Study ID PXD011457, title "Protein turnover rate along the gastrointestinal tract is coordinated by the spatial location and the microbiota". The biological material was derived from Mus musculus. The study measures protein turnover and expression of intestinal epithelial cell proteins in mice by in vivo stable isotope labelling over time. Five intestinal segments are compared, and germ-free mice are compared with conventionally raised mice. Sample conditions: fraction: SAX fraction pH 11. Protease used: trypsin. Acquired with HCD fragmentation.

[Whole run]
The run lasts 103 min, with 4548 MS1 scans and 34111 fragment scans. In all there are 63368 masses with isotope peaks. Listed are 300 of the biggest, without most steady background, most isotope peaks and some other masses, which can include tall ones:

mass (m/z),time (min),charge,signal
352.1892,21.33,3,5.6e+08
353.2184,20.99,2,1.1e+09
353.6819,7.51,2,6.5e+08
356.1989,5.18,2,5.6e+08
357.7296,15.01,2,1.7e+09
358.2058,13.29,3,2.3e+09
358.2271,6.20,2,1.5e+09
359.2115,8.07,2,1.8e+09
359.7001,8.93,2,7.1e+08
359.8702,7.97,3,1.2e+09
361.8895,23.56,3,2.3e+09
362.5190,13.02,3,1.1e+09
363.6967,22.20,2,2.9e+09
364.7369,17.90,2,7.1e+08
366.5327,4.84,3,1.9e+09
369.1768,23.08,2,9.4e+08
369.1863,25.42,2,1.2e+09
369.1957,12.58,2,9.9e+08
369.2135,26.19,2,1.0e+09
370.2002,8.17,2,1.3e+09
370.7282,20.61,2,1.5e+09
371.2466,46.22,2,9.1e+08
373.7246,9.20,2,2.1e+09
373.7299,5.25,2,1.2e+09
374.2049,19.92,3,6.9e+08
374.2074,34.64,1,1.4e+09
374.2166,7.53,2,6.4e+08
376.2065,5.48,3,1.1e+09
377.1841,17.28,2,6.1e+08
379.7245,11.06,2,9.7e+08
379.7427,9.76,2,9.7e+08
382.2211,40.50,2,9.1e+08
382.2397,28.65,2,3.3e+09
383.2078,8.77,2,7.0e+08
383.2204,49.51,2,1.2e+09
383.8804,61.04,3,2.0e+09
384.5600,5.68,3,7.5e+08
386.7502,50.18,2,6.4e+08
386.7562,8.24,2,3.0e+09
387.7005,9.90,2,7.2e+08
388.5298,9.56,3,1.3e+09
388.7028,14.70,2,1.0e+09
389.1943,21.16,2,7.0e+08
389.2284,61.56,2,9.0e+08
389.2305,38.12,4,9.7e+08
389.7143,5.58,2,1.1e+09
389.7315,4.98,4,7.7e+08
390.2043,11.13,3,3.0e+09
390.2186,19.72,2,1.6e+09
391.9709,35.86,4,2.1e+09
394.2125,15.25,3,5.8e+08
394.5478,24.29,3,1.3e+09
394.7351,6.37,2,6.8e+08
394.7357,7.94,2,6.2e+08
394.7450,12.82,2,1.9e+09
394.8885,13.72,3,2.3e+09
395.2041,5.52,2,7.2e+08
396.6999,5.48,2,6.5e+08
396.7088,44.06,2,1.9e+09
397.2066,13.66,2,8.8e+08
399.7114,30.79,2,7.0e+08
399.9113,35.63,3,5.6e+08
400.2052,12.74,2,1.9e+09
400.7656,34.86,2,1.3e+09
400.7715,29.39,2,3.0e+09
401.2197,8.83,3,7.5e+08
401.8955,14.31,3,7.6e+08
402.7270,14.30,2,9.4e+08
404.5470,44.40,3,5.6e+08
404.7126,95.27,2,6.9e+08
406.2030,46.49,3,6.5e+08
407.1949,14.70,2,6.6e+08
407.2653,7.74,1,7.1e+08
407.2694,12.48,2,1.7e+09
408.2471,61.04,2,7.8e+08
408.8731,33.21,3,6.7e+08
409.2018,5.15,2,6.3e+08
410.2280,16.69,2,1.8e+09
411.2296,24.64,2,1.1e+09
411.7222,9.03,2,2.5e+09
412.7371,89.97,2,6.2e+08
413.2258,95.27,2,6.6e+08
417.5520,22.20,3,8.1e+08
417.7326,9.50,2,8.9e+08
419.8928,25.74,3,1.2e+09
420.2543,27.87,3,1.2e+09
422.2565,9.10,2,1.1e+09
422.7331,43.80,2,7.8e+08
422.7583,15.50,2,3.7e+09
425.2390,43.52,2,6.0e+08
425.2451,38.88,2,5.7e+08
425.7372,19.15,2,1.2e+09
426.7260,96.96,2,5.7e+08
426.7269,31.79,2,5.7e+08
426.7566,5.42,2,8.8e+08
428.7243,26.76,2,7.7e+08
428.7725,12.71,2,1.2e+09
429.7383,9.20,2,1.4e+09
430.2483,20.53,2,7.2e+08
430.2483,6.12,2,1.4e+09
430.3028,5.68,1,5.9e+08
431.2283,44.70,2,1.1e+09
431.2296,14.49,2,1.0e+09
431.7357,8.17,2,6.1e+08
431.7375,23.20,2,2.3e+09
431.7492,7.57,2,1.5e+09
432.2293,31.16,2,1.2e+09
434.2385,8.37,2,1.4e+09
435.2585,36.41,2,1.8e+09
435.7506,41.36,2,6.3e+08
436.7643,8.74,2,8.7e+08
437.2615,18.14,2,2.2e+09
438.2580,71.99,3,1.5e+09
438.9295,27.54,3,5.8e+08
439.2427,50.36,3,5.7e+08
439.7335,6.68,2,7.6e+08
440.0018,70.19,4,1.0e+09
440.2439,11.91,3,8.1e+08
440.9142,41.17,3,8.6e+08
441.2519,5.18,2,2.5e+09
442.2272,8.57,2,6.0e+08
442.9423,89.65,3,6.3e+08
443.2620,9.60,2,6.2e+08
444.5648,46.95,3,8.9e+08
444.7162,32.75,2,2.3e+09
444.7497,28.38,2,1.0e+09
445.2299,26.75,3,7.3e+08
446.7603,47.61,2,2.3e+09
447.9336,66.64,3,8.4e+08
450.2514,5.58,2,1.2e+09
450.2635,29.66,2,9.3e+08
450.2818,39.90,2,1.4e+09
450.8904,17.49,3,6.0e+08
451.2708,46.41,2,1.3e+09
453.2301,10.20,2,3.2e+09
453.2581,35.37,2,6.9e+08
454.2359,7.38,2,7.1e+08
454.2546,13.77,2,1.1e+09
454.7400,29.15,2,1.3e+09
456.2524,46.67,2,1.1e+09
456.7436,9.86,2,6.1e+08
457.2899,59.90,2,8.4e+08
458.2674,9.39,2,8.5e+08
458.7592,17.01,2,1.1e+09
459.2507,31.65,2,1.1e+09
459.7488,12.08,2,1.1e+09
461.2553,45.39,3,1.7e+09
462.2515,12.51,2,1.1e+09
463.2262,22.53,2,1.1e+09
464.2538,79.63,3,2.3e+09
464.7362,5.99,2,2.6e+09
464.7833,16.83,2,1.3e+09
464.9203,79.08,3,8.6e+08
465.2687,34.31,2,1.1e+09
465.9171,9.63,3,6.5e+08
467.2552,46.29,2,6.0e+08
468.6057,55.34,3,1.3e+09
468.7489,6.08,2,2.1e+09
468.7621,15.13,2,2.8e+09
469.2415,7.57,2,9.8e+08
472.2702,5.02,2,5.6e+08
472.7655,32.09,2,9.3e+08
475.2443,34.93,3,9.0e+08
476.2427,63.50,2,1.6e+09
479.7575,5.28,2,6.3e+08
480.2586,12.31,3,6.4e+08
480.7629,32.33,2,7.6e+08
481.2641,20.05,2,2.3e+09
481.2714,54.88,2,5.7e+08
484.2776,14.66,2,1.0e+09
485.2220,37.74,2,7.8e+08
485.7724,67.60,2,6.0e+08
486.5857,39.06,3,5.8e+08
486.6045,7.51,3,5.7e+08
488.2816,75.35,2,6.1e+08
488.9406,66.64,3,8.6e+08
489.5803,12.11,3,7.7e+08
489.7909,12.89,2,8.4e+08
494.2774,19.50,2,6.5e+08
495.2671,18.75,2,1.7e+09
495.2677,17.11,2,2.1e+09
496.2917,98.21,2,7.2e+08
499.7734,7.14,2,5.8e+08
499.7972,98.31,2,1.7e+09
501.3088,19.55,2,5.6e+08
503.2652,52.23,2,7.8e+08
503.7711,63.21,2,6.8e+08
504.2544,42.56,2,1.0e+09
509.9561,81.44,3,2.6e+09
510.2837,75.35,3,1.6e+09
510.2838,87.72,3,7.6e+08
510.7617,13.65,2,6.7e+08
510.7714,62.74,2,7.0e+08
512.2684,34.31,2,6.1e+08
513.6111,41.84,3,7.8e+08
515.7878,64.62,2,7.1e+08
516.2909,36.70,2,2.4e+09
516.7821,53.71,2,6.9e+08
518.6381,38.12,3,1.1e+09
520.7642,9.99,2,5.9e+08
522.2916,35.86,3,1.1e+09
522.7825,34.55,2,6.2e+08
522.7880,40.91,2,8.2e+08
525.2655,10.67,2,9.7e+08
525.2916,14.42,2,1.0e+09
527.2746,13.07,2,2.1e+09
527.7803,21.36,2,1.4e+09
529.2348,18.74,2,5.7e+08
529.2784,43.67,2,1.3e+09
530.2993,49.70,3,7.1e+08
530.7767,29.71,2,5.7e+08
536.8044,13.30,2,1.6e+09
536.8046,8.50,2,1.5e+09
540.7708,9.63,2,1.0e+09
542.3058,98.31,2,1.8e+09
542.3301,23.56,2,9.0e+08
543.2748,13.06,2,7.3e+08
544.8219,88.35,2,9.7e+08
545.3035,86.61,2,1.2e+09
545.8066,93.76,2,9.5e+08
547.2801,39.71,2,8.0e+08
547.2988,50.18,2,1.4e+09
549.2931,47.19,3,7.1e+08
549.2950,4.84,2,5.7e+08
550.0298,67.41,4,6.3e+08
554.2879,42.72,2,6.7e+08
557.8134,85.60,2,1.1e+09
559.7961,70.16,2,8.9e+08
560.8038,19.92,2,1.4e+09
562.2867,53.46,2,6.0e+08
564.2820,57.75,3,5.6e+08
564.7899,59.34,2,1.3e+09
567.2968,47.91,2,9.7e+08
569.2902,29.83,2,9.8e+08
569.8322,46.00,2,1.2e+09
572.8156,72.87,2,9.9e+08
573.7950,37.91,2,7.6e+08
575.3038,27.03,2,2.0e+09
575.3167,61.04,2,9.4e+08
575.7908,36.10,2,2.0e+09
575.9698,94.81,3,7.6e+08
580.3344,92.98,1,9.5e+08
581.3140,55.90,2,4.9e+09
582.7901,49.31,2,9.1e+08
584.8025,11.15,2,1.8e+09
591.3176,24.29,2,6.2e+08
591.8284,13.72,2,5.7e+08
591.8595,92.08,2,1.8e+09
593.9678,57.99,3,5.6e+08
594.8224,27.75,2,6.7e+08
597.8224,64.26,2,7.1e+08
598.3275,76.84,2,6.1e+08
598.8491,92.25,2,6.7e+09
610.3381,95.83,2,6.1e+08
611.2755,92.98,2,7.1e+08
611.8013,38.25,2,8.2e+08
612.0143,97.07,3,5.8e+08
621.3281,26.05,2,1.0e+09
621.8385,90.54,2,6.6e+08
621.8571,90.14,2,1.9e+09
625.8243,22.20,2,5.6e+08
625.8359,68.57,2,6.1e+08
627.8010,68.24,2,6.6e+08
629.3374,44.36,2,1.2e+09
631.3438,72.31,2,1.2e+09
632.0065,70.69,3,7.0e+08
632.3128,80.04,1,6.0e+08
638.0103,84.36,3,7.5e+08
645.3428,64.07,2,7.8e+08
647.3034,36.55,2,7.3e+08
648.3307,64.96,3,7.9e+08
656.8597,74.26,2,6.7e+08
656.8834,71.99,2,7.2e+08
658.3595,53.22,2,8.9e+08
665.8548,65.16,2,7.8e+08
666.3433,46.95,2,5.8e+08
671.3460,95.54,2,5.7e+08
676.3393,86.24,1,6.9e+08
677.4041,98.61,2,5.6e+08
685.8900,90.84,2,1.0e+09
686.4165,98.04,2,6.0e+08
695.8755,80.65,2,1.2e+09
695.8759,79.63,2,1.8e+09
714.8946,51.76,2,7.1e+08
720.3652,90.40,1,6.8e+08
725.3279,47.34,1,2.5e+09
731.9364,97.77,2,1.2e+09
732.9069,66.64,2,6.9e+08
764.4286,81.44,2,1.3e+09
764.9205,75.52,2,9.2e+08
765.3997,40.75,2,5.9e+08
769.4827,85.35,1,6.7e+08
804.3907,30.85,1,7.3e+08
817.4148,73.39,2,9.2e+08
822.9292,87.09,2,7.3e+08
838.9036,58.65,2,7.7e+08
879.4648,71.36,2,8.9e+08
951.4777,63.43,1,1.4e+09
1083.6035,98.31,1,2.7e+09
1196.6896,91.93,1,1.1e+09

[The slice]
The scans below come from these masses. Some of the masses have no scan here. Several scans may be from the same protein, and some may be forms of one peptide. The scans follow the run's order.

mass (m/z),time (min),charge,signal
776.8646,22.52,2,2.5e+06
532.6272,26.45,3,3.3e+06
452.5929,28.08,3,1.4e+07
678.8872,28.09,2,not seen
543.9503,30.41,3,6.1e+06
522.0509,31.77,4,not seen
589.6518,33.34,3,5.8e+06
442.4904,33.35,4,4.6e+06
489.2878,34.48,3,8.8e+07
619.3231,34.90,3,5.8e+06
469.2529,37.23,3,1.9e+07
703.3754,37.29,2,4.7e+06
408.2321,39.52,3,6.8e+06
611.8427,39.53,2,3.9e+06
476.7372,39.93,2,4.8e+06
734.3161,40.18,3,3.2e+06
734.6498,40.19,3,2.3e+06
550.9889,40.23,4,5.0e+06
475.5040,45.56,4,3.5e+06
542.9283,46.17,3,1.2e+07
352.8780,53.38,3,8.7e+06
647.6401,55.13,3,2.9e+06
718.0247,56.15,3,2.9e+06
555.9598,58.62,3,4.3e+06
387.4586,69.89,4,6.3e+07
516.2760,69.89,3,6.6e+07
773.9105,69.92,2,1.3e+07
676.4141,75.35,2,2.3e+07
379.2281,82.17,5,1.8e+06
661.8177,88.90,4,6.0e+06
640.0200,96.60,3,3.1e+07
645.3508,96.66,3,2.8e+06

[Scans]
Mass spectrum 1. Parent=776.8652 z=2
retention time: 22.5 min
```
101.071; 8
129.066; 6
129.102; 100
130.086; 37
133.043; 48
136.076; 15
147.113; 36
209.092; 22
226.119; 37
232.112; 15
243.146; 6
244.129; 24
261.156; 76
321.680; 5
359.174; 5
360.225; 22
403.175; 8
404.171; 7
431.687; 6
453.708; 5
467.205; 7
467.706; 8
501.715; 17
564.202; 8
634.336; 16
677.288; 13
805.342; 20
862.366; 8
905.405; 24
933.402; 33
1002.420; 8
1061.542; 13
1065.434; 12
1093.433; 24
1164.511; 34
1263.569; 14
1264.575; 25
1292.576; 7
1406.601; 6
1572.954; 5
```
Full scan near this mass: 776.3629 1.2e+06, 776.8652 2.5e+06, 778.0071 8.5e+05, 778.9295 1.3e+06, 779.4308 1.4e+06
Proposed peptide: C[Carbamidomethyl]SRC[Carbamidomethyl]LQGAC[Carbamidomethyl]VVNK via the M+1 peak
Match confidence: secure, 99%
Next best: none found
From: Prolow-density lipoprotein receptor-related protein 1 (Lrp1, Q91ZX7)
Assigned peaks:
- y1, 147.113
- y2, 261.156
- y3, 360.225
- b3, 404.171
- b4, 564.202
- b5, 677.288
- b6, 805.342
- b6++, 403.175
- b7, 862.366
- b7++, 431.687
- b8, 933.402
- b8++, 467.205
- b9, 1093.433
- y1-H2O, 129.102
- y1-NH3, 130.086
- y2-H2O, 243.146
- y2-NH3, 244.129
- a1, 133.043
- a8, 905.405
- a9, 1065.434
- internal GA, 129.066
- internal C[Carbamidomethyl]VV, 359.174
- immonium Q, 101.071
- b8++ isotope, 467.706

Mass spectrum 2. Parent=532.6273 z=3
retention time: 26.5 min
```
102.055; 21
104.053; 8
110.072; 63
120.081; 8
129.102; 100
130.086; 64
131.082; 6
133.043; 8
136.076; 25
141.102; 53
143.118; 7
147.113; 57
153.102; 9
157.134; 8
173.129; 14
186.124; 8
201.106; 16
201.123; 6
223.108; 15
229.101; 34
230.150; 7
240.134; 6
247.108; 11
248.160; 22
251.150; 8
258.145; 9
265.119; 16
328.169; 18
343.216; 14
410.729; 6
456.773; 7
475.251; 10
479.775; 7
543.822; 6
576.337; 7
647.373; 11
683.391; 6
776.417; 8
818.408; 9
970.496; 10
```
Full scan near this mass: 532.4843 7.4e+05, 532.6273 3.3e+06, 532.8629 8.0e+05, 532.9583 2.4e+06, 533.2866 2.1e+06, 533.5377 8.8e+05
Proposed peptide: [Carbamidomethyl]-KPMVLGHEAAGTVTK
Match confidence: favoured, 65%
Next best: K[Carbamidomethyl]PMVLGHEAAGTVTK [outside chance, 15%]
From: Sorbitol dehydrogenase (Sord, Q64442), if the peptide is right
Assigned peaks, assuming the first:
- y1, 147.113
- y2, 248.160
- y6, 576.337
- y7, 647.373
- y8, 776.417
- y10, 970.496
- b1, 186.124
- b6, 683.391
- b7++, 410.729
- b8++, 475.251
- y1-H2O, 129.102
- y1-NH3, 130.086
- y2-H2O, 230.150
- internal GTV-H2O, 240.134
- internal GTV, 258.145
- internal PMV, 328.169
- immonium E, 102.055
- immonium M, 104.053
- immonium H, 110.072

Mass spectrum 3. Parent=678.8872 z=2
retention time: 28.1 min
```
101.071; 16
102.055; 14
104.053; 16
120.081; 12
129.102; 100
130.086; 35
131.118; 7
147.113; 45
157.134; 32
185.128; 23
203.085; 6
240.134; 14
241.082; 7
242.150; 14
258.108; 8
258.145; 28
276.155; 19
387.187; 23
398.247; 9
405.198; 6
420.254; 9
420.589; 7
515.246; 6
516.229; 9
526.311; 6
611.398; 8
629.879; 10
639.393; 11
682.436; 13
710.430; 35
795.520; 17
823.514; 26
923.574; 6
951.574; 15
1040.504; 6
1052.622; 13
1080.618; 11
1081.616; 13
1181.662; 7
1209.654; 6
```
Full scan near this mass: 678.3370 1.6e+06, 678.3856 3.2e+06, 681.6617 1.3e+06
Proposed peptide: IQRQLALQEEK via the M+1 peak
Match confidence: secure, 99%
Next best: none found
From: AP1AR (Ap1ar, E9PYF7)
Assigned peaks:
- y1, 147.113
- y2, 276.155
- y3, 405.198
- b2, 242.150
- b3, 398.247
- b4, 526.311
- b5, 639.393
- b6, 710.430
- b7, 823.514
- b8, 951.574
- b9, 1080.618
- b10, 1209.654
- y1-H2O, 129.102
- y1-NH3, 130.086
- y2-H2O, 258.145
- y3-H2O, 387.187
- y4-H2O, 515.246
- y4-NH3, 516.229
- a5, 611.398
- a6, 682.436
- a7, 795.520
- a8, 923.574
- a9, 1052.622
- a10, 1181.662
- internal LA-CO, 157.134
- internal LA, 185.128
- internal QE, 258.108
- immonium Q, 101.071
- immonium E, 102.055
- b9 isotope, 1081.616

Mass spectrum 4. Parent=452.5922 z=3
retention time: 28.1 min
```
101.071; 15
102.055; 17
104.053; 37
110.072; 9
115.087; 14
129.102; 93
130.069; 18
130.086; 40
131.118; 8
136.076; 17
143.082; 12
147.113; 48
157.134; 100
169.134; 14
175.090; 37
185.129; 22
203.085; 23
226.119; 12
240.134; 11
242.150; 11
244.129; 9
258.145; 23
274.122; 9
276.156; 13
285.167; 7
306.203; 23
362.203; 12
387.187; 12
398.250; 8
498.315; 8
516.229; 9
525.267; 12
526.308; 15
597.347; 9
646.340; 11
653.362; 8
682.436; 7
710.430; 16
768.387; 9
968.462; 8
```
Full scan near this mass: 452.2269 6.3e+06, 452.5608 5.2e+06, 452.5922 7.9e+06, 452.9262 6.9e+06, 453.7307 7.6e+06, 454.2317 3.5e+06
Proposed peptide: IQRQLALQEEK
Match confidence: secure, 99%
Next best: none found
From: AP1AR (Ap1ar, E9PYF7)
Assigned peaks:
- y1, 147.113
- y2, 276.156
- y5, 646.340
- b2, 242.150
- b3, 398.250
- b4, 526.308
- b6, 710.430
- y1-H2O, 129.102
- y1-NH3, 130.086
- y2-H2O, 258.145
- y2-NH3++, 130.069
- y3-H2O, 387.187
- y4-NH3, 516.229
- a4, 498.315
- a6, 682.436
- immonium Q, 101.071
- immonium E, 102.055
Likely also present: ALMAAEDKYSQK [z=3] - b2 185.129, y3 362.203, y4 525.267, y5 653.362, y6 768.387, y8 968.462

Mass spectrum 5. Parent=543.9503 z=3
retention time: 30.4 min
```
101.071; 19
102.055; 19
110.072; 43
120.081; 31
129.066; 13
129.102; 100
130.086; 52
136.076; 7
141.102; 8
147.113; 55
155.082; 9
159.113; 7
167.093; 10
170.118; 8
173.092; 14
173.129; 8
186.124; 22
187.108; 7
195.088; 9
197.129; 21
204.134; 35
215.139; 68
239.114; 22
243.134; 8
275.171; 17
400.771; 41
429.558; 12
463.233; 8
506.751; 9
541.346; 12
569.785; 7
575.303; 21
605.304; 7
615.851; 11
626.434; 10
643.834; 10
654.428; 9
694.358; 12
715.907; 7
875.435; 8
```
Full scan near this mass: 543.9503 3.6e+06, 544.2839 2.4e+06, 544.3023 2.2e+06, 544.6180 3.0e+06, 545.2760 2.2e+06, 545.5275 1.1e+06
Proposed peptide: EITHYIRGGEAQAGK
Match confidence: probable, 90%
Next best: none found
From: Mitogen-activated protein kinase kinase kinase 4 (Map3k4, O08648)
Assigned peaks:
- y1, 147.113
- y2, 204.134
- y3, 275.171
- y11++, 575.303
- y12++, 643.834
- y12+++, 429.558
- y13++, 694.358
- b2, 243.134
- y1-H2O, 129.102
- y1-NH3, 130.086
- y2-H2O, 186.124
- y2-NH3, 187.108
- b4-H2O, 463.233
- b10-H2O++, 569.785
- b11-H2O++, 605.304
- a1, 102.055
- a2, 215.139
- internal AG, 129.066
- internal TH, 239.114
- immonium Q, 101.071
- immonium H, 110.072
- immonium Y, 136.076

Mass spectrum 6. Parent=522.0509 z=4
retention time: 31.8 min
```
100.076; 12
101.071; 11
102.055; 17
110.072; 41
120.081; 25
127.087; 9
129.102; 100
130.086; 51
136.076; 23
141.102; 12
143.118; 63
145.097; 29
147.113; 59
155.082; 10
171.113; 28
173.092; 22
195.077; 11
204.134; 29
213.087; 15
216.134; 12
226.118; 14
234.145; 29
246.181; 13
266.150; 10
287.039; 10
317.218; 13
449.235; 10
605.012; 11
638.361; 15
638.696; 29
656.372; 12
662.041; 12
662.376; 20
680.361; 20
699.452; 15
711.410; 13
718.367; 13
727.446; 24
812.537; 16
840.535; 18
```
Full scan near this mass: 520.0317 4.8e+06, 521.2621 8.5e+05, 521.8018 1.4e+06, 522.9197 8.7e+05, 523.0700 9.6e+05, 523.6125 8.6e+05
Proposed peptide: VATAYRPPALRNKPVTNSK via the M+2 peak
Match confidence: probable, 90%
Next best: none found
From: Eukaryotic translation initiation factor 2A (Eif2a, Q8BJW6)
Assigned peaks:
- y1, 147.113
- y2, 234.145
- y4, 449.235
- y13++, 711.410
- y17+++, 638.361
- y18+++, 662.041
- b2, 171.113
- y1-H2O, 129.102
- y1-NH3, 130.086
- y2-H2O, 216.134
- a2, 143.118
- internal PPA, 266.150
- immonium Y, 136.076
- y17+++ isotope, 638.696
- y18+++ isotope, 662.376

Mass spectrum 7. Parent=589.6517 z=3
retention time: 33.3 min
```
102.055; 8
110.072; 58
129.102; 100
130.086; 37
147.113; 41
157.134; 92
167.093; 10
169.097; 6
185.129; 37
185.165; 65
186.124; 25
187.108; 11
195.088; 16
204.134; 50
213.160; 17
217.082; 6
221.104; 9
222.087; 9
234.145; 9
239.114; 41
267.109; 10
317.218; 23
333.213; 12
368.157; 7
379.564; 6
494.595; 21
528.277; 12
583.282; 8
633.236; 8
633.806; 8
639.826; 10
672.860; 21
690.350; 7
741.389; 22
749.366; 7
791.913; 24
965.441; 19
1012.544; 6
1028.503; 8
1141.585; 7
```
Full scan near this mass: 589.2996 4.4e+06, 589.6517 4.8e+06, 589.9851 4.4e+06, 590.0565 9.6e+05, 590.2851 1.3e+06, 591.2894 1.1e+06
Proposed peptide: ALTHENERLKEELGK
Match confidence: probable, 90%
Next best: none found
From: Optineurin (Optn, Q8K3K8)
Assigned peaks:
- y1, 147.113
- y2, 204.134
- y3, 317.218
- y11++, 672.860
- y12++, 741.389
- y12+++, 494.595
- y13++, 791.913
- y13+++, 528.277
- b2, 185.129
- y1-H2O, 129.102
- y1-NH3, 130.086
- y2-H2O, 186.124
- y2-NH3, 187.108
- a2, 157.134
- internal TH-H2O, 221.104
- internal TH, 239.114
- internal HE, 267.109
- internal THE, 368.157
- immonium E, 102.055
- immonium H, 110.072

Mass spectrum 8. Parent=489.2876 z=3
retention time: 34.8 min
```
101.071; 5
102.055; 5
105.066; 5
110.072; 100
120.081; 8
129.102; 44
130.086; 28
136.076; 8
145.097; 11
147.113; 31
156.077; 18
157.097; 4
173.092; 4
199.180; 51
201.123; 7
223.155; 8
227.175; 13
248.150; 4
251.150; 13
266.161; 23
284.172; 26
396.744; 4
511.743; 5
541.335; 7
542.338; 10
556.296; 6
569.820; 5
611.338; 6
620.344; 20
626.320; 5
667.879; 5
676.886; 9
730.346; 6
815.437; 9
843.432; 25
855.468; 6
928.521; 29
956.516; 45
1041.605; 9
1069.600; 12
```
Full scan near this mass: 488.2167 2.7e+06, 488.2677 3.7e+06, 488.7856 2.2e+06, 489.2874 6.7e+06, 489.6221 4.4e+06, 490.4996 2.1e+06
Proposed peptide: ILTTEGRNALIHK
Match confidence: secure, 99%
Next best: none found
From: ATP-dependent RNA helicase A (Dhx9, O70133)
Assigned peaks:
- y1, 147.113
- y2, 284.172
- y10++, 569.820
- y11++, 620.344
- y12++, 676.886
- b2, 227.175
- b9, 956.516
- b10, 1069.600
- y1-H2O, 129.102
- y1-NH3, 130.086
- y2-H2O, 266.161
- y11-H2O++, 611.338
- y12-H2O++, 667.879
- a2, 199.180
- a9, 928.521
- a10, 1041.605
- internal IH-CO, 223.155
- internal IH, 251.150
- immonium E, 102.055
- immonium H, 110.072

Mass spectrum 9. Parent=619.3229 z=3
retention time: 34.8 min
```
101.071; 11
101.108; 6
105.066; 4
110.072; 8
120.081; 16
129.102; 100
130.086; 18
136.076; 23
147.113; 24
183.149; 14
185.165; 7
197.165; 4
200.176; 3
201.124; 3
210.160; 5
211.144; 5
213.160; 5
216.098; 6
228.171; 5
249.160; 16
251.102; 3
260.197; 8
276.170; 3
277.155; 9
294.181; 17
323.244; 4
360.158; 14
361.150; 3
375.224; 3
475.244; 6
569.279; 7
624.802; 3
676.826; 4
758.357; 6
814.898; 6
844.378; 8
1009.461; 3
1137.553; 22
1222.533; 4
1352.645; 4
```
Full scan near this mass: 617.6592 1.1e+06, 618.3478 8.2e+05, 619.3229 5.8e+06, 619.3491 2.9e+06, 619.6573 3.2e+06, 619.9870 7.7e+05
Proposed peptide: KVIYSQPSTRSEGEFK
Match confidence: probable, 90%
Next best: none found
From: Junctional adhesion molecule A (F11r, O88792)
Assigned peaks:
- y1, 147.113
- y2, 294.181
- y10, 1137.553
- y10++, 569.279
- y12, 1352.645
- y12++, 676.826
- y13++, 758.357
- y14++, 814.898
- b2, 228.171
- y1-H2O, 129.102
- y1-NH3, 130.086
- y2-H2O, 276.170
- y2-NH3, 277.155
- y11-NH3++, 624.802
- b2-H2O, 210.160
- b2-NH3, 211.144
- b3-H2O, 323.244
- a1, 101.108
- a2, 200.176
- internal VI-CO, 185.165
- internal VI, 213.160
- internal SQ, 216.098
- internal YS, 251.102
- immonium Q, 101.071
- immonium F, 120.081
- immonium Y, 136.076

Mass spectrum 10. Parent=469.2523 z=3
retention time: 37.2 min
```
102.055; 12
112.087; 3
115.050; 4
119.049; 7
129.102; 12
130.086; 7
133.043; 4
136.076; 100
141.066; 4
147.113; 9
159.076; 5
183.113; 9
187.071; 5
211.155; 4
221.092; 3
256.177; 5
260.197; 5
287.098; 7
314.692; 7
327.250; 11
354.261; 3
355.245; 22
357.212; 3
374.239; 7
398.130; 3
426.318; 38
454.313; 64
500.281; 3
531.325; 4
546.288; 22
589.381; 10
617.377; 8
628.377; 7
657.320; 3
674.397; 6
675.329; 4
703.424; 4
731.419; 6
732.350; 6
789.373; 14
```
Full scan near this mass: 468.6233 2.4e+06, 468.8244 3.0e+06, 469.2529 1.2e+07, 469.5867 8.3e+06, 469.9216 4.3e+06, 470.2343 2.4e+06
Proposed peptide: RVVVYGGEGDNLK
Match confidence: secure, 99%
Next best: none found
From: E3 ubiquitin-protein ligase HECTD3 (Hectd3, Q3U487)
Assigned peaks:
- y1, 147.113
- y2, 260.197
- y3, 374.239
- y5, 546.288
- y6, 675.329
- y7, 732.350
- y8, 789.373
- b2, 256.177
- b3, 355.245
- b4, 454.313
- b5, 617.377
- b6, 674.397
- b7, 731.419
- y1-H2O, 129.102
- y1-NH3, 130.086
- y3-NH3, 357.212
- y6-H2O, 657.320
- a3, 327.250
- a4, 426.318
- a5, 589.381
- a7, 703.424
- internal GG, 115.050
- internal GE-CO, 159.076
- internal GE, 187.071
- internal YG, 221.092
- internal GDN, 287.098
- immonium E, 102.055
- immonium R-NH3, 112.087
- immonium Y, 136.076

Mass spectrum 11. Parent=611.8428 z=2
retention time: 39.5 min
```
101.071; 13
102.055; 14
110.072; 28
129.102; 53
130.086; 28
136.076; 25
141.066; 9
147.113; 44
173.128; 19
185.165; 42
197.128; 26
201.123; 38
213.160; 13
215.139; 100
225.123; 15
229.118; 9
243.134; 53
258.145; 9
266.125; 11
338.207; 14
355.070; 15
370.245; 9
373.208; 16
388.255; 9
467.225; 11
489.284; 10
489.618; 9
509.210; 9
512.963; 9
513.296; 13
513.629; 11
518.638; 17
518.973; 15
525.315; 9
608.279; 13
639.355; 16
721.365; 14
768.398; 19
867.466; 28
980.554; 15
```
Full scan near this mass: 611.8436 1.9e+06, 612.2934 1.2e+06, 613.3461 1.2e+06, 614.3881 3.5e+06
Proposed peptide: ELLVENHQLK
Match confidence: secure, 99%
Next best: none found
From: Optineurin (Optn, Q8K3K8)
Assigned peaks:
- y1, 147.113
- y3, 388.255
- y4, 525.315
- y5, 639.355
- y6, 768.398
- y7, 867.466
- y8, 980.554
- b2, 243.134
- y1-H2O, 129.102
- y1-NH3, 130.086
- y3-H2O, 370.245
- b2-H2O, 225.123
- b3-H2O, 338.207
- a1, 102.055
- a2, 215.139
- internal LV-CO, 185.165
- internal VE-CO, 201.123
- internal LV, 213.160
- internal VE, 229.118
- internal HQ, 266.125
- internal ENHQ, 509.210
- immonium Q, 101.071
- immonium H, 110.072

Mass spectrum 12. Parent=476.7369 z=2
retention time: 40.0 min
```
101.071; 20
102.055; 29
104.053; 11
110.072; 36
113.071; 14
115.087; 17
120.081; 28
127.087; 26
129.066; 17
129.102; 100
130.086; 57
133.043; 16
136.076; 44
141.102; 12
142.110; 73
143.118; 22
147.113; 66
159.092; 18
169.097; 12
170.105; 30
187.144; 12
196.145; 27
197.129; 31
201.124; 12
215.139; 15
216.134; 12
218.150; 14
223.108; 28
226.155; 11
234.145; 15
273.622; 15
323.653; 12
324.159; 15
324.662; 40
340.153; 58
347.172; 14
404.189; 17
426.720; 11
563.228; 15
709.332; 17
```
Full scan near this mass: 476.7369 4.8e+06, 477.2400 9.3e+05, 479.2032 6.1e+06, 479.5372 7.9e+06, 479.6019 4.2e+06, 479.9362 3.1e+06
Proposed peptide: no confident match

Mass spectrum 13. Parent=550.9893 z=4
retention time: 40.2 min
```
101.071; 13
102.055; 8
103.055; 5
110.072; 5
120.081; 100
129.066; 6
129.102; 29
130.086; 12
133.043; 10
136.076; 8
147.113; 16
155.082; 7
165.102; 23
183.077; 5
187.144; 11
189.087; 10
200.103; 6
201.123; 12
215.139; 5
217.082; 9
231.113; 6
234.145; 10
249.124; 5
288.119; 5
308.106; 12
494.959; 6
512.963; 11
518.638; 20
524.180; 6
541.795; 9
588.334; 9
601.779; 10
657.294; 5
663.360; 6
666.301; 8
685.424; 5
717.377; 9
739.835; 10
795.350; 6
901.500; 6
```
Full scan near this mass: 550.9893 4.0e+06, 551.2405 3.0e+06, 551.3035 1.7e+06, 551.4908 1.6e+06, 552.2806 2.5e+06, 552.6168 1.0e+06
Proposed peptide: FC[Carbamidomethyl]SEAQFEC[Carbamidomethyl]QNHRC[Carbamidomethyl]ISK
Match confidence: secure, 99%
Next best: none found
From: Prolow-density lipoprotein receptor-related protein 1 (Lrp1, Q91ZX7)
Assigned peaks:
- y1, 147.113
- y2, 234.145
- y5, 663.360
- y9++, 601.779
- y10++, 666.301
- y11++, 739.835
- b2, 308.106
- b4, 524.180
- y1-H2O, 129.102
- y1-NH3, 130.086
- y10-H2O++, 657.294
- y12-NH3++, 795.350
- internal SE-CO, 189.087
- internal AQ, 200.103
- internal IS, 201.123
- internal SE, 217.082
- internal SEA, 288.119
- immonium Q, 101.071
- immonium E, 102.055
- immonium H, 110.072
- immonium F, 120.081
- immonium C(cam), 133.043

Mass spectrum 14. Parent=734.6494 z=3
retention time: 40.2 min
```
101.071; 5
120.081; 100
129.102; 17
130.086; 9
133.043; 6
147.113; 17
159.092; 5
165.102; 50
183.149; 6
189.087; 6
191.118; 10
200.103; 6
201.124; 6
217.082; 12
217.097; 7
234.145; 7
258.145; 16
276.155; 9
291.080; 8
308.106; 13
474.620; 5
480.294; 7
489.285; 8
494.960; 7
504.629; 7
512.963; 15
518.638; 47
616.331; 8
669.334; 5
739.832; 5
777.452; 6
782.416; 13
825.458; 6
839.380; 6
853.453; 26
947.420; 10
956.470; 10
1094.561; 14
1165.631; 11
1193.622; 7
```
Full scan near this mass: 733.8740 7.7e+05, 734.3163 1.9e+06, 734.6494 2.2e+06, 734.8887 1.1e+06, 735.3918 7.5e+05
Proposed peptide: FC[Carbamidomethyl]SEAQFEC[Carbamidomethyl]QNHRC[Carbamidomethyl]ISK via the M+1 peak
Match confidence: probable, 90%
Next best: none found
From: Prolow-density lipoprotein receptor-related protein 1 (Lrp1, Q91ZX7)
Assigned peaks:
- y1, 147.113
- y2, 234.145
- y11++, 739.832
- y13++, 839.380
- y15++, 947.420
- b2, 308.106
- y1-H2O, 129.102
- y1-NH3, 130.086
- immonium Q, 101.071
- immonium F, 120.081
- immonium C(cam), 133.043

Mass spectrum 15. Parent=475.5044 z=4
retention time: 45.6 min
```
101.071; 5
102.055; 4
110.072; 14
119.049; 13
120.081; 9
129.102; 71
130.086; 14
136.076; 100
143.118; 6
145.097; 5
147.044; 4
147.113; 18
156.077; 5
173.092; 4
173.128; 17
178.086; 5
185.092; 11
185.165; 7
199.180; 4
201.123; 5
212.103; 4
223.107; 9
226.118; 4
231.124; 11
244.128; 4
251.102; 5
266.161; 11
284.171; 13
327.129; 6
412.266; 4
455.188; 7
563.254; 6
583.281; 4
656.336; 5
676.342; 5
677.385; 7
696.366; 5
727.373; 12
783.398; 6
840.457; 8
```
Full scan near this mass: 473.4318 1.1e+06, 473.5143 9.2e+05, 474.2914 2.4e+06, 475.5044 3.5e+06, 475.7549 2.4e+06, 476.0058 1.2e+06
Proposed peptide: YSLKPNDQILAEDKHK
Match confidence: probable, 90%
Next best: none found
From: Adenosine kinase (Adk, P55264)
Assigned peaks:
- y1, 147.113
- y2, 284.171
- y3, 412.266
- y5, 656.336
- y6, 727.373
- y7, 840.457
- b2, 251.102
- y1-H2O, 129.102
- y1-NH3, 130.086
- y2-H2O, 266.161
- a2, 223.107
- internal SL-CO, 173.128
- internal SL, 201.123
- internal PN, 212.103
- internal DK, 244.128
- internal PND, 327.129
- internal PNDQ, 455.188
- immonium Q, 101.071
- immonium E, 102.055
- immonium H, 110.072
- immonium Y, 136.076

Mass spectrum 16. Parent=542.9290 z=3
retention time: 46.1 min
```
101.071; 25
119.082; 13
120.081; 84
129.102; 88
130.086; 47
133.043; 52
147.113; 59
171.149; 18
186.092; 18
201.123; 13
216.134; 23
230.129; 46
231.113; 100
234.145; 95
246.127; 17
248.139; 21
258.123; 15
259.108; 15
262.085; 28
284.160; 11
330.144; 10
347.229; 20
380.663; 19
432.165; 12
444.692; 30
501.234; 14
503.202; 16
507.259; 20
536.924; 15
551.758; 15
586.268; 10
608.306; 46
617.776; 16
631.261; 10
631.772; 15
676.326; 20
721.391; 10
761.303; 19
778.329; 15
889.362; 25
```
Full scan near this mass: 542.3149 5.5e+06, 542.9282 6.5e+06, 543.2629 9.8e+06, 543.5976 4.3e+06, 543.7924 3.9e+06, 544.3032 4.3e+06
Proposed peptide: QFAC[Carbamidomethyl]RDQITC[Carbamidomethyl]ISK
Match confidence: secure, 99%
Next best: none found
From: Prolow-density lipoprotein receptor-related protein 1 (Lrp1, Q91ZX7)
Assigned peaks:
- y1, 147.113
- y2, 234.145
- y3, 347.229
- y4, 507.259
- y5, 608.306
- y6, 721.391
- y11++, 676.326
- b6, 778.329
- y1-H2O, 129.102
- y1-NH3, 130.086
- y2-H2O, 216.134
- b2-H2O, 258.123
- b2-NH3, 259.108
- b3-NH3, 330.144
- b6-NH3, 761.303
- b6-H2O++, 380.663
- b7-NH3, 889.362
- b7-H2O++, 444.692
- b8-H2O++, 501.234
- b9-H2O++, 551.758
- b10-H2O++, 631.772
- a1, 101.071
- a2, 248.139
- precursor-H2O+++, 536.924
- internal IS, 201.123
- internal TC[Carbamidomethyl], 262.085
- internal C[Carbamidomethyl]RD, 432.165
- internal AC[Carbamidomethyl]RD, 503.202
- immonium F, 120.081
- immonium C(cam), 133.043

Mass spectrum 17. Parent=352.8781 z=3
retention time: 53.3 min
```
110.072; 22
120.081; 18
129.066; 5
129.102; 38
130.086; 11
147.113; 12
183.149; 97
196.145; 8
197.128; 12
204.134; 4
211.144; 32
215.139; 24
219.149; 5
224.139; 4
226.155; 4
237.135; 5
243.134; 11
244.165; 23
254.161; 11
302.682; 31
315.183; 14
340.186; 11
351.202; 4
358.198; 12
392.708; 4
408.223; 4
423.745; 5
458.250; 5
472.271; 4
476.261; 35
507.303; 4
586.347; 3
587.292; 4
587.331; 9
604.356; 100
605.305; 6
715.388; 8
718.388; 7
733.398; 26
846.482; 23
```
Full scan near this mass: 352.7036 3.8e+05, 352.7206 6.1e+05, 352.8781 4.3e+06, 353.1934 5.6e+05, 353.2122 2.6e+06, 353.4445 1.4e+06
Proposed peptide: LPIEPRFGK
Match confidence: secure, 99%
Next best: none found
From: ATP-dependent RNA helicase A (Dhx9, O70133)
Assigned peaks:
- y1, 147.113
- y2, 204.134
- y3, 351.202
- y4, 507.303
- y5, 604.356
- y5++, 302.682
- y6, 733.398
- y7, 846.482
- y7++, 423.745
- y8++, 472.271
- y8+++, 315.183
- b2, 211.144
- y1-H2O, 129.102
- y1-NH3, 130.086
- y5-NH3, 587.331
- y6-H2O, 715.388
- y6-H2O++, 358.198
- a2, 183.149
- internal IE-CO, 215.139
- internal IE, 243.134
- internal PR, 254.161
- internal PIE, 340.186
- internal PRFG, 458.250
- immonium F, 120.081

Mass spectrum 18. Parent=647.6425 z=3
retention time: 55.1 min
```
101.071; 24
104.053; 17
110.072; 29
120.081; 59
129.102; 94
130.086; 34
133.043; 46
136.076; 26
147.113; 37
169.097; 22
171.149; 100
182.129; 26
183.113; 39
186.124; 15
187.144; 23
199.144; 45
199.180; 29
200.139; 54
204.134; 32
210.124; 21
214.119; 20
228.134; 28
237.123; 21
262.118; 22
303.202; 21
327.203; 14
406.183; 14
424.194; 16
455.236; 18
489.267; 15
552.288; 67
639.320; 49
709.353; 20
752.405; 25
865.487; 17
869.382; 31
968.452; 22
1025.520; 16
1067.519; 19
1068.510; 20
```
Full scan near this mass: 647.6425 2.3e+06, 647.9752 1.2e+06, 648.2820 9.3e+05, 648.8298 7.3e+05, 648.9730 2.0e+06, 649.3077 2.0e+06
Proposed peptide: VNNGGC[Carbamidomethyl]SNLC[Carbamidomethyl]LLSPGGGHK
Match confidence: probable, 90%
Next best: none found
From: Prolow-density lipoprotein receptor-related protein 1 (Lrp1, Q91ZX7)
Assigned peaks:
- y1, 147.113
- y5, 455.236
- y6, 552.288
- y7, 639.320
- y8, 752.405
- y9, 865.487
- y10, 1025.520
- b2, 214.119
- y1-H2O, 129.102
- y1-NH3, 130.086
- b5-H2O, 424.194
- a2, 186.124
- internal PGGGH, 406.183
- immonium H, 110.072
- immonium C(cam), 133.043

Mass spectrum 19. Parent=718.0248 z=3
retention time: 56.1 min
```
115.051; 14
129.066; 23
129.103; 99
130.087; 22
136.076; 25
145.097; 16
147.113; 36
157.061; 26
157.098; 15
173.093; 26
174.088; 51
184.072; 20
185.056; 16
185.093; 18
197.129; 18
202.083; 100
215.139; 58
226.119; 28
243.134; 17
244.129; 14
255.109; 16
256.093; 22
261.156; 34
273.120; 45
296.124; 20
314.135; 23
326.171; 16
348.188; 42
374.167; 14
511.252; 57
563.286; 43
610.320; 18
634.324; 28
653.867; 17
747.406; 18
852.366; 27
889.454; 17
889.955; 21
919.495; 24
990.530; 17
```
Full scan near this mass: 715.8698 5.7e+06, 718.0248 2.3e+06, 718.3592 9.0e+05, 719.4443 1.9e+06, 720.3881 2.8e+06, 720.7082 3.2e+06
Proposed peptide: NSATPSELNEKQELVYSNK via the M+1 peak
Match confidence: probable, 90%
Next best: none found
From: Optineurin (Optn, Q8K3K8)
Assigned peaks:
- y1, 147.113
- y2, 261.156
- y3, 348.188
- y4, 511.252
- y5, 610.320
- y15++, 889.454
- b2, 202.083
- b3, 273.120
- b4, 374.167
- y1-H2O, 129.103
- y1-NH3, 130.087
- y2-NH3, 244.129
- b2-H2O, 184.072
- b2-NH3, 185.056
- b3-H2O, 255.109
- b3-NH3, 256.093
- a2, 174.088
- internal AT-CO, 145.097
- internal PS-CO, 157.098
- internal AT, 173.093
- internal PS, 185.093
- internal EL-CO, 215.139
- internal EL, 243.134
- internal PSE-H2O, 296.124
- internal PSE, 314.135
- immonium Y, 136.076
- y15++ isotope, 889.955

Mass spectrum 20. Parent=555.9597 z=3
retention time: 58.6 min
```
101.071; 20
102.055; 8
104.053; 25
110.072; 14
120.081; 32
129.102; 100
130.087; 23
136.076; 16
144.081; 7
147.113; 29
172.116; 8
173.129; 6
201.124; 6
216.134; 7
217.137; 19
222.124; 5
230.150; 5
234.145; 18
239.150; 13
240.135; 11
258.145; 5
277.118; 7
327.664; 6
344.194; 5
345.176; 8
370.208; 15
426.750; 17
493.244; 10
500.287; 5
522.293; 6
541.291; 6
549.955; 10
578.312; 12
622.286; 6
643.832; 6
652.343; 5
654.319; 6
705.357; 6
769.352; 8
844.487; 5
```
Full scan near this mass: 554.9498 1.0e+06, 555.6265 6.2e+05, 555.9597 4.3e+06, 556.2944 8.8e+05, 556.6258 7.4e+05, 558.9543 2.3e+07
Proposed peptide: QKEERLLFEMQSK
Match confidence: secure, 99%
Next best: none found
From: Optineurin (Optn, Q8K3K8)
Assigned peaks:
- y1, 147.113
- y2, 234.145
- y4, 493.244
- y5, 622.286
- y6, 769.352
- y11++, 705.357
- y1-H2O, 129.102
- y1-NH3, 130.087
- y2-H2O, 216.134
- y3-H2O, 344.194
- y3-NH3, 345.176
- b2-H2O, 239.150
- b2-NH3, 240.135
- b2-H2O++, 120.081
- b5-NH3, 654.319
- b5-NH3++, 327.664
- b9-H2O++, 578.312
- b10-H2O++, 643.832
- a1, 101.071
- precursor-H2O+++, 549.955
- internal KE-CO, 230.150
- internal KE, 258.145
- internal FE, 277.118
- immonium E, 102.055
- immonium M, 104.053

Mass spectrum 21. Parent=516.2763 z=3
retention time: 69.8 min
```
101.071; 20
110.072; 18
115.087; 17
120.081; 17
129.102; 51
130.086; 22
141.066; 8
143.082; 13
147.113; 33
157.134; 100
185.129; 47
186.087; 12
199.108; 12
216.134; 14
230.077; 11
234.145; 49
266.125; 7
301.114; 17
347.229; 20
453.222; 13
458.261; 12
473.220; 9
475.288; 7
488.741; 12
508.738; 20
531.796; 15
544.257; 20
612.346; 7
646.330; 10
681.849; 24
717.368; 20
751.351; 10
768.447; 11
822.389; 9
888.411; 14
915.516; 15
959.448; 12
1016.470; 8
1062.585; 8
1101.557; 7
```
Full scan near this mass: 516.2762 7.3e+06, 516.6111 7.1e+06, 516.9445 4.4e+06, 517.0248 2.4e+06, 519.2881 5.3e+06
Proposed peptide: LAANDFFRHQLSK
Match confidence: secure, 99%
Next best: none found
From: Mitochondrial glutamate carrier 1 (Slc25a22, Q9D6M3)
Assigned peaks:
- y1, 147.113
- y2, 234.145
- y3, 347.229
- y4, 475.288
- y5, 612.346
- y6, 768.447
- y7, 915.516
- y7++, 458.261
- y8, 1062.585
- y8++, 531.796
- y10++, 646.330
- y11++, 681.849
- y12++, 717.368
- b2, 185.129
- y1-H2O, 129.102
- y1-NH3, 130.086
- y2-H2O, 216.134
- a2, 157.134
- internal AA-CO, 115.087
- internal AA, 143.082
- internal AN, 186.087
- internal ND, 230.077
- internal HQ, 266.125
- internal AND, 301.114
- immonium Q, 101.071
- immonium H, 110.072
- immonium F, 120.081

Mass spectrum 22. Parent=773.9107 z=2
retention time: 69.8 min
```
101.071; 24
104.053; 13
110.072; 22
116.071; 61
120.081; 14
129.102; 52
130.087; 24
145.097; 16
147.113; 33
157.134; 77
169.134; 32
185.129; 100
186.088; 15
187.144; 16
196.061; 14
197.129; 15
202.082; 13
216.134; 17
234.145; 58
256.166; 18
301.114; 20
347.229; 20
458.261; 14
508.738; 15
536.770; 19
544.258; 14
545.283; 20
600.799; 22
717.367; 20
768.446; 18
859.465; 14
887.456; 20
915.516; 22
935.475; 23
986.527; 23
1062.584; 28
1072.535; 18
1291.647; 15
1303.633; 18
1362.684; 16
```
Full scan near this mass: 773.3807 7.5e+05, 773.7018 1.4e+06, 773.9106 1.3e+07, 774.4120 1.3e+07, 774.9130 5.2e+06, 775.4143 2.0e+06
Same neutral mass as scan 21, in a different charge state and at about the same time. Recurring here: that scan's y1, y2, y3, y6, y7, y7++, y8 and y12++.
Proposed peptide: LAANDFFRHQLSK
Match confidence: secure, 99%
Next best: none found
From: Mitochondrial glutamate carrier 1 (Slc25a22, Q9D6M3)
Assigned peaks:
- y1, 147.113
- y2, 234.145
- y3, 347.229
- y6, 768.446
- y7, 915.516
- y7++, 458.261
- y8, 1062.584
- y10, 1291.647
- y11, 1362.684
- y12++, 717.367
- b2, 185.129
- b3, 256.166
- b8, 935.475
- b9, 1072.535
- b9++, 536.770
- b10++, 600.799
- y1-H2O, 129.102
- y1-NH3, 130.087
- y2-H2O, 216.134
- a2, 157.134
- internal AN, 186.088
- internal AND, 301.114
- immonium Q, 101.071
- immonium H, 110.072
- immonium F, 120.081

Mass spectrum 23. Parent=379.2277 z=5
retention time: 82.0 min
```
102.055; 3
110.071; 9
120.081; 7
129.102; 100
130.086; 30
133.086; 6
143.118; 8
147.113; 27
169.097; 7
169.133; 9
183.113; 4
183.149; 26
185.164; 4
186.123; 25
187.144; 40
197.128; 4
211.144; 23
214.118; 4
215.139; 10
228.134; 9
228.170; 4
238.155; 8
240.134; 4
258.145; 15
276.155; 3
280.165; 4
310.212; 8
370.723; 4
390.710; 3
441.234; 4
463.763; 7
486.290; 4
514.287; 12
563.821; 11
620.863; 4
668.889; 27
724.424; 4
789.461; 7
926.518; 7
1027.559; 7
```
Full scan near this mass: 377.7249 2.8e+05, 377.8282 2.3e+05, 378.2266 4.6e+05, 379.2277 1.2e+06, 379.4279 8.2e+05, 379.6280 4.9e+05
Proposed peptide: TLNVKPLVTHRFPLEK
Match confidence: secure, 99%
Next best: none found
From: Sorbitol dehydrogenase (Sord, Q64442)
Assigned peaks:
- y1, 147.113
- y2, 276.155
- y4, 486.290
- y6, 789.461
- y7, 926.518
- y7++, 463.763
- y8, 1027.559
- y8++, 514.287
- y9++, 563.821
- y11++, 668.889
- b2, 215.139
- y1-H2O, 129.102
- y1-NH3, 130.086
- y2-H2O, 258.145
- y12-NH3++, 724.424
- b2-H2O, 197.128
- a2, 187.144
- internal PL-CO, 183.149
- internal NV-CO, 186.123
- internal PL, 211.144
- internal NV, 214.118
- internal LN, 228.134
- internal VK, 228.170
- internal PLV, 310.212
- internal HRF, 441.234
- immonium E, 102.055
- immonium H, 110.071
- immonium F, 120.081

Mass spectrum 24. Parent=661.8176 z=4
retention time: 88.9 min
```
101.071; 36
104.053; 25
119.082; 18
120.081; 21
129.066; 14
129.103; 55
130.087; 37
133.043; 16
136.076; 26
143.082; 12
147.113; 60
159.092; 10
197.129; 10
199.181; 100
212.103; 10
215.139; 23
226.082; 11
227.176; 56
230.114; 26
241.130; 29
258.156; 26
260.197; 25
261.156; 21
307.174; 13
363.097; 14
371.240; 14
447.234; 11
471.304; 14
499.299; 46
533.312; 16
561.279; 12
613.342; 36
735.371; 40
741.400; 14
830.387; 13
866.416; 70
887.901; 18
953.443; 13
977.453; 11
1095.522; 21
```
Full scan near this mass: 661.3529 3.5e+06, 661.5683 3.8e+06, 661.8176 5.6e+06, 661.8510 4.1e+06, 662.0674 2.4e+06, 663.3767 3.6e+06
Proposed peptide: TRLQNQQN[Deamidated]GQRMYASMSDC[Carbamidomethyl]LIK via the M+1 peak
Match confidence: probable, 90%
Next best: none found
From: Mitochondrial glutamate carrier 1 (Slc25a22, Q9D6M3)
Assigned peaks:
- y1, 147.113
- y2, 260.197
- y4, 533.312
- y6, 735.371
- y7, 866.416
- y8, 953.443
- y14++, 830.387
- y15++, 887.901
- b2, 258.156
- b3, 371.240
- b4, 499.299
- b5, 613.342
- b5++, 307.174
- b6, 741.400
- y1-H2O, 129.103
- y1-NH3, 130.087
- b2-NH3, 241.130
- a4, 471.304
- internal LI-CO, 199.181
- internal LI, 227.176
- internal SDC[Carbamidomethyl], 363.097
- immonium Q, 101.071
- immonium M, 104.053
- immonium C(cam), 133.043
- immonium Y, 136.076

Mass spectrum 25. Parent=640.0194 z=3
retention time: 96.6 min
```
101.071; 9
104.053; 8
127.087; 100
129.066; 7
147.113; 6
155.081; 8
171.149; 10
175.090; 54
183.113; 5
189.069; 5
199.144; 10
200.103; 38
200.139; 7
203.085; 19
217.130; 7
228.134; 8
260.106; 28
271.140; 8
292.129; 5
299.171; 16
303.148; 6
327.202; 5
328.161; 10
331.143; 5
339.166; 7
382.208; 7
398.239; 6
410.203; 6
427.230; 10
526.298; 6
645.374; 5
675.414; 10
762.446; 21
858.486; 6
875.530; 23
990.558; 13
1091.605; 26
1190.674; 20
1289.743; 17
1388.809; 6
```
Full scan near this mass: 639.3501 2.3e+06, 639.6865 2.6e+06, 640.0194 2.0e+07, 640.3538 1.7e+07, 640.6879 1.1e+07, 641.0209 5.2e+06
Proposed peptide: AMGAAQVVVTDLSASRLTK
Match confidence: secure, 99%
Next best: none found
From: Sorbitol dehydrogenase (Sord, Q64442)
Assigned peaks:
- y1, 147.113
- y6, 675.414
- y7, 762.446
- y8, 875.530
- y9, 990.558
- y10, 1091.605
- y11, 1190.674
- y12, 1289.743
- y12++, 645.374
- y13, 1388.809
- y17++, 858.486
- b2, 203.085
- b3, 260.106
- b4, 331.143
- a2, 175.090
- a4, 303.148
- internal GA, 129.066
- internal VV-CO, 171.149
- internal MG, 189.069
- internal VV, 199.144
- internal AQ, 200.103
- internal QV-CO, 200.139
- internal QV, 228.134
- internal AAQ, 271.140
- internal AQV, 299.171
- internal QVV, 327.202
- internal GAAQ, 328.161
- internal AQVV, 398.239
- immonium Q, 101.071
- immonium M, 104.053

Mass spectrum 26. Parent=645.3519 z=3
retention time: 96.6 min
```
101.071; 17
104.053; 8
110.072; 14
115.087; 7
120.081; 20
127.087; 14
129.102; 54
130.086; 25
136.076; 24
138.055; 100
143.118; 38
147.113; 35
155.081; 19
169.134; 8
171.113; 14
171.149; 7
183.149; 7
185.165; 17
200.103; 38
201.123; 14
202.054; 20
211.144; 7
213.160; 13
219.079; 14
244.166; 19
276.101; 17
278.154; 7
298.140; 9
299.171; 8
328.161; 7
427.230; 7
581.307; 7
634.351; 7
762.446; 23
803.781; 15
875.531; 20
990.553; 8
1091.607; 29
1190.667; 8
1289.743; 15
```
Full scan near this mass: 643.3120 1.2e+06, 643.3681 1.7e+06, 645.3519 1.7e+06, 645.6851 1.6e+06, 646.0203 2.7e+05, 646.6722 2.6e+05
Compared with scan 25, this peptide measures about 16.00 Da heavier. Recurring here: that scan's y1, y7, y8, y9, y10, y11 and y12. Moved by the same mass: that scan's b2 to 219.079, b3 to 276.101.
Proposed peptide: AM[Oxidation]GAAQVVVTDLSASRLTK
Match confidence: secure, 99%
Next best: none found
From: Sorbitol dehydrogenase (Sord, Q64442)
Assigned peaks:
- y1, 147.113
- y7, 762.446
- y8, 875.531
- y9, 990.553
- y10, 1091.607
- y11, 1190.667
- y12, 1289.743
- b2, 219.079
- b3, 276.101
- y1-H2O, 129.102
- y1-NH3, 130.086
- b2-CH4SO, 155.081
- b7-CH4SO, 581.307
- internal GAA, 200.103
- internal AQV, 299.171
- internal GAAQ, 328.161
- immonium Q, 101.071
- immonium M, 104.053

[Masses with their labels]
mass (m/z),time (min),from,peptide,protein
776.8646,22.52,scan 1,C[Carbamidomethyl]SRC[Carbamidomethyl]LQGAC[Carbamidomethyl]VVNK via the M+1 peak,Lrp1
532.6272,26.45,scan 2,[Carbamidomethyl]-KPMVLGHEAAGTVTK (uncertain),"Sord, if the peptide is right"
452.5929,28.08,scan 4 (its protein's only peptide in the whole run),IQRQLALQEEK,Ap1ar (rests on one peptide)
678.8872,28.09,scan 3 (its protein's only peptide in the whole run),IQRQLALQEEK via the M+1 peak,Ap1ar (rests on one peptide)
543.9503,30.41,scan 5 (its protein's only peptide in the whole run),EITHYIRGGEAQAGK,Map3k4 (rests on one peptide)
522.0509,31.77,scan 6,VATAYRPPALRNKPVTNSK via the M+2 peak,Eif2a
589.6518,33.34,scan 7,ALTHENERLKEELGK,Optn
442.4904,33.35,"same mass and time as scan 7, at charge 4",ALTHENERLKEELGK,Optn
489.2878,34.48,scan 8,ILTTEGRNALIHK,Dhx9
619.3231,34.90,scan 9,KVIYSQPSTRSEGEFK,F11r
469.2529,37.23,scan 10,RVVVYGGEGDNLK,Hectd3
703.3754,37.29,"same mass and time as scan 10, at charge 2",RVVVYGGEGDNLK,Hectd3
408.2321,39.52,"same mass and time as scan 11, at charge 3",ELLVENHQLK,Optn
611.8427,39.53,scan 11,ELLVENHQLK,Optn
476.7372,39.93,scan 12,no label,-
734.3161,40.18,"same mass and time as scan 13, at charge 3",FC[Carbamidomethyl]SEAQFEC[Carbamidomethyl]QNHRC[Carbamidomethyl]ISK,Lrp1
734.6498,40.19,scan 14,FC[Carbamidomethyl]SEAQFEC[Carbamidomethyl]QNHRC[Carbamidomethyl]ISK via the M+1 peak,Lrp1
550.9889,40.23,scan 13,FC[Carbamidomethyl]SEAQFEC[Carbamidomethyl]QNHRC[Carbamidomethyl]ISK,Lrp1
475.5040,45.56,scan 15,YSLKPNDQILAEDKHK,Adk
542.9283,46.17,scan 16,QFAC[Carbamidomethyl]RDQITC[Carbamidomethyl]ISK,Lrp1
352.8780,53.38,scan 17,LPIEPRFGK,Dhx9
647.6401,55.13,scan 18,VNNGGC[Carbamidomethyl]SNLC[Carbamidomethyl]LLSPGGGHK,Lrp1
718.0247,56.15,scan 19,NSATPSELNEKQELVYSNK via the M+1 peak,Optn
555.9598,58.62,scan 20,QKEERLLFEMQSK,Optn
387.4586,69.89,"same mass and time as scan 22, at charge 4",LAANDFFRHQLSK,Slc25a22
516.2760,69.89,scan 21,LAANDFFRHQLSK,Slc25a22
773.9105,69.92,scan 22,LAANDFFRHQLSK,Slc25a22
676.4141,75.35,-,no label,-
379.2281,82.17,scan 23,TLNVKPLVTHRFPLEK,Sord
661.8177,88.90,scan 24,TRLQNQQN[Deamidated]GQRMYASMSDC[Carbamidomethyl]LIK via the M+1 peak,Slc25a22
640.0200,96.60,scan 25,AMGAAQVVVTDLSASRLTK,Sord
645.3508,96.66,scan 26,AM[Oxidation]GAAQVVVTDLSASRLTK,Sord

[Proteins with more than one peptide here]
- Scans 1, 13, 14, 16 and 18: 4 peptides of Prolow-density lipoprotein receptor-related protein 1 (Lrp1, Q91ZX7). These scans cover residues 32-44, 2734-2750, 3297-3315 and 4345-4357 of its 4545 residues.
- Scans 7, 11, 19 and 20: 4 peptides of Optineurin (Optn, Q8K3K8). These scans cover residues 46-55, 79-91, 99-113 and 344-362 of its 584 residues.
- Scans 8 and 17: 2 peptides of ATP-dependent RNA helicase A (Dhx9, O70133). These scans cover residues 860-868 and 1014-1026 of its 1380 residues.
- Scans 21, 22 and 24: 2 peptides of Mitochondrial glutamate carrier 1 (Slc25a22, Q9D6M3). These scans cover residues 34-55 and 84-96 of its 323 residues.
- Scans 23, 25 and 26: 2 peptides of Sorbitol dehydrogenase (Sord, Q64442). These scans cover residues 194-212 and 315-330 of its 357 residues. Scan 2 may belong here too.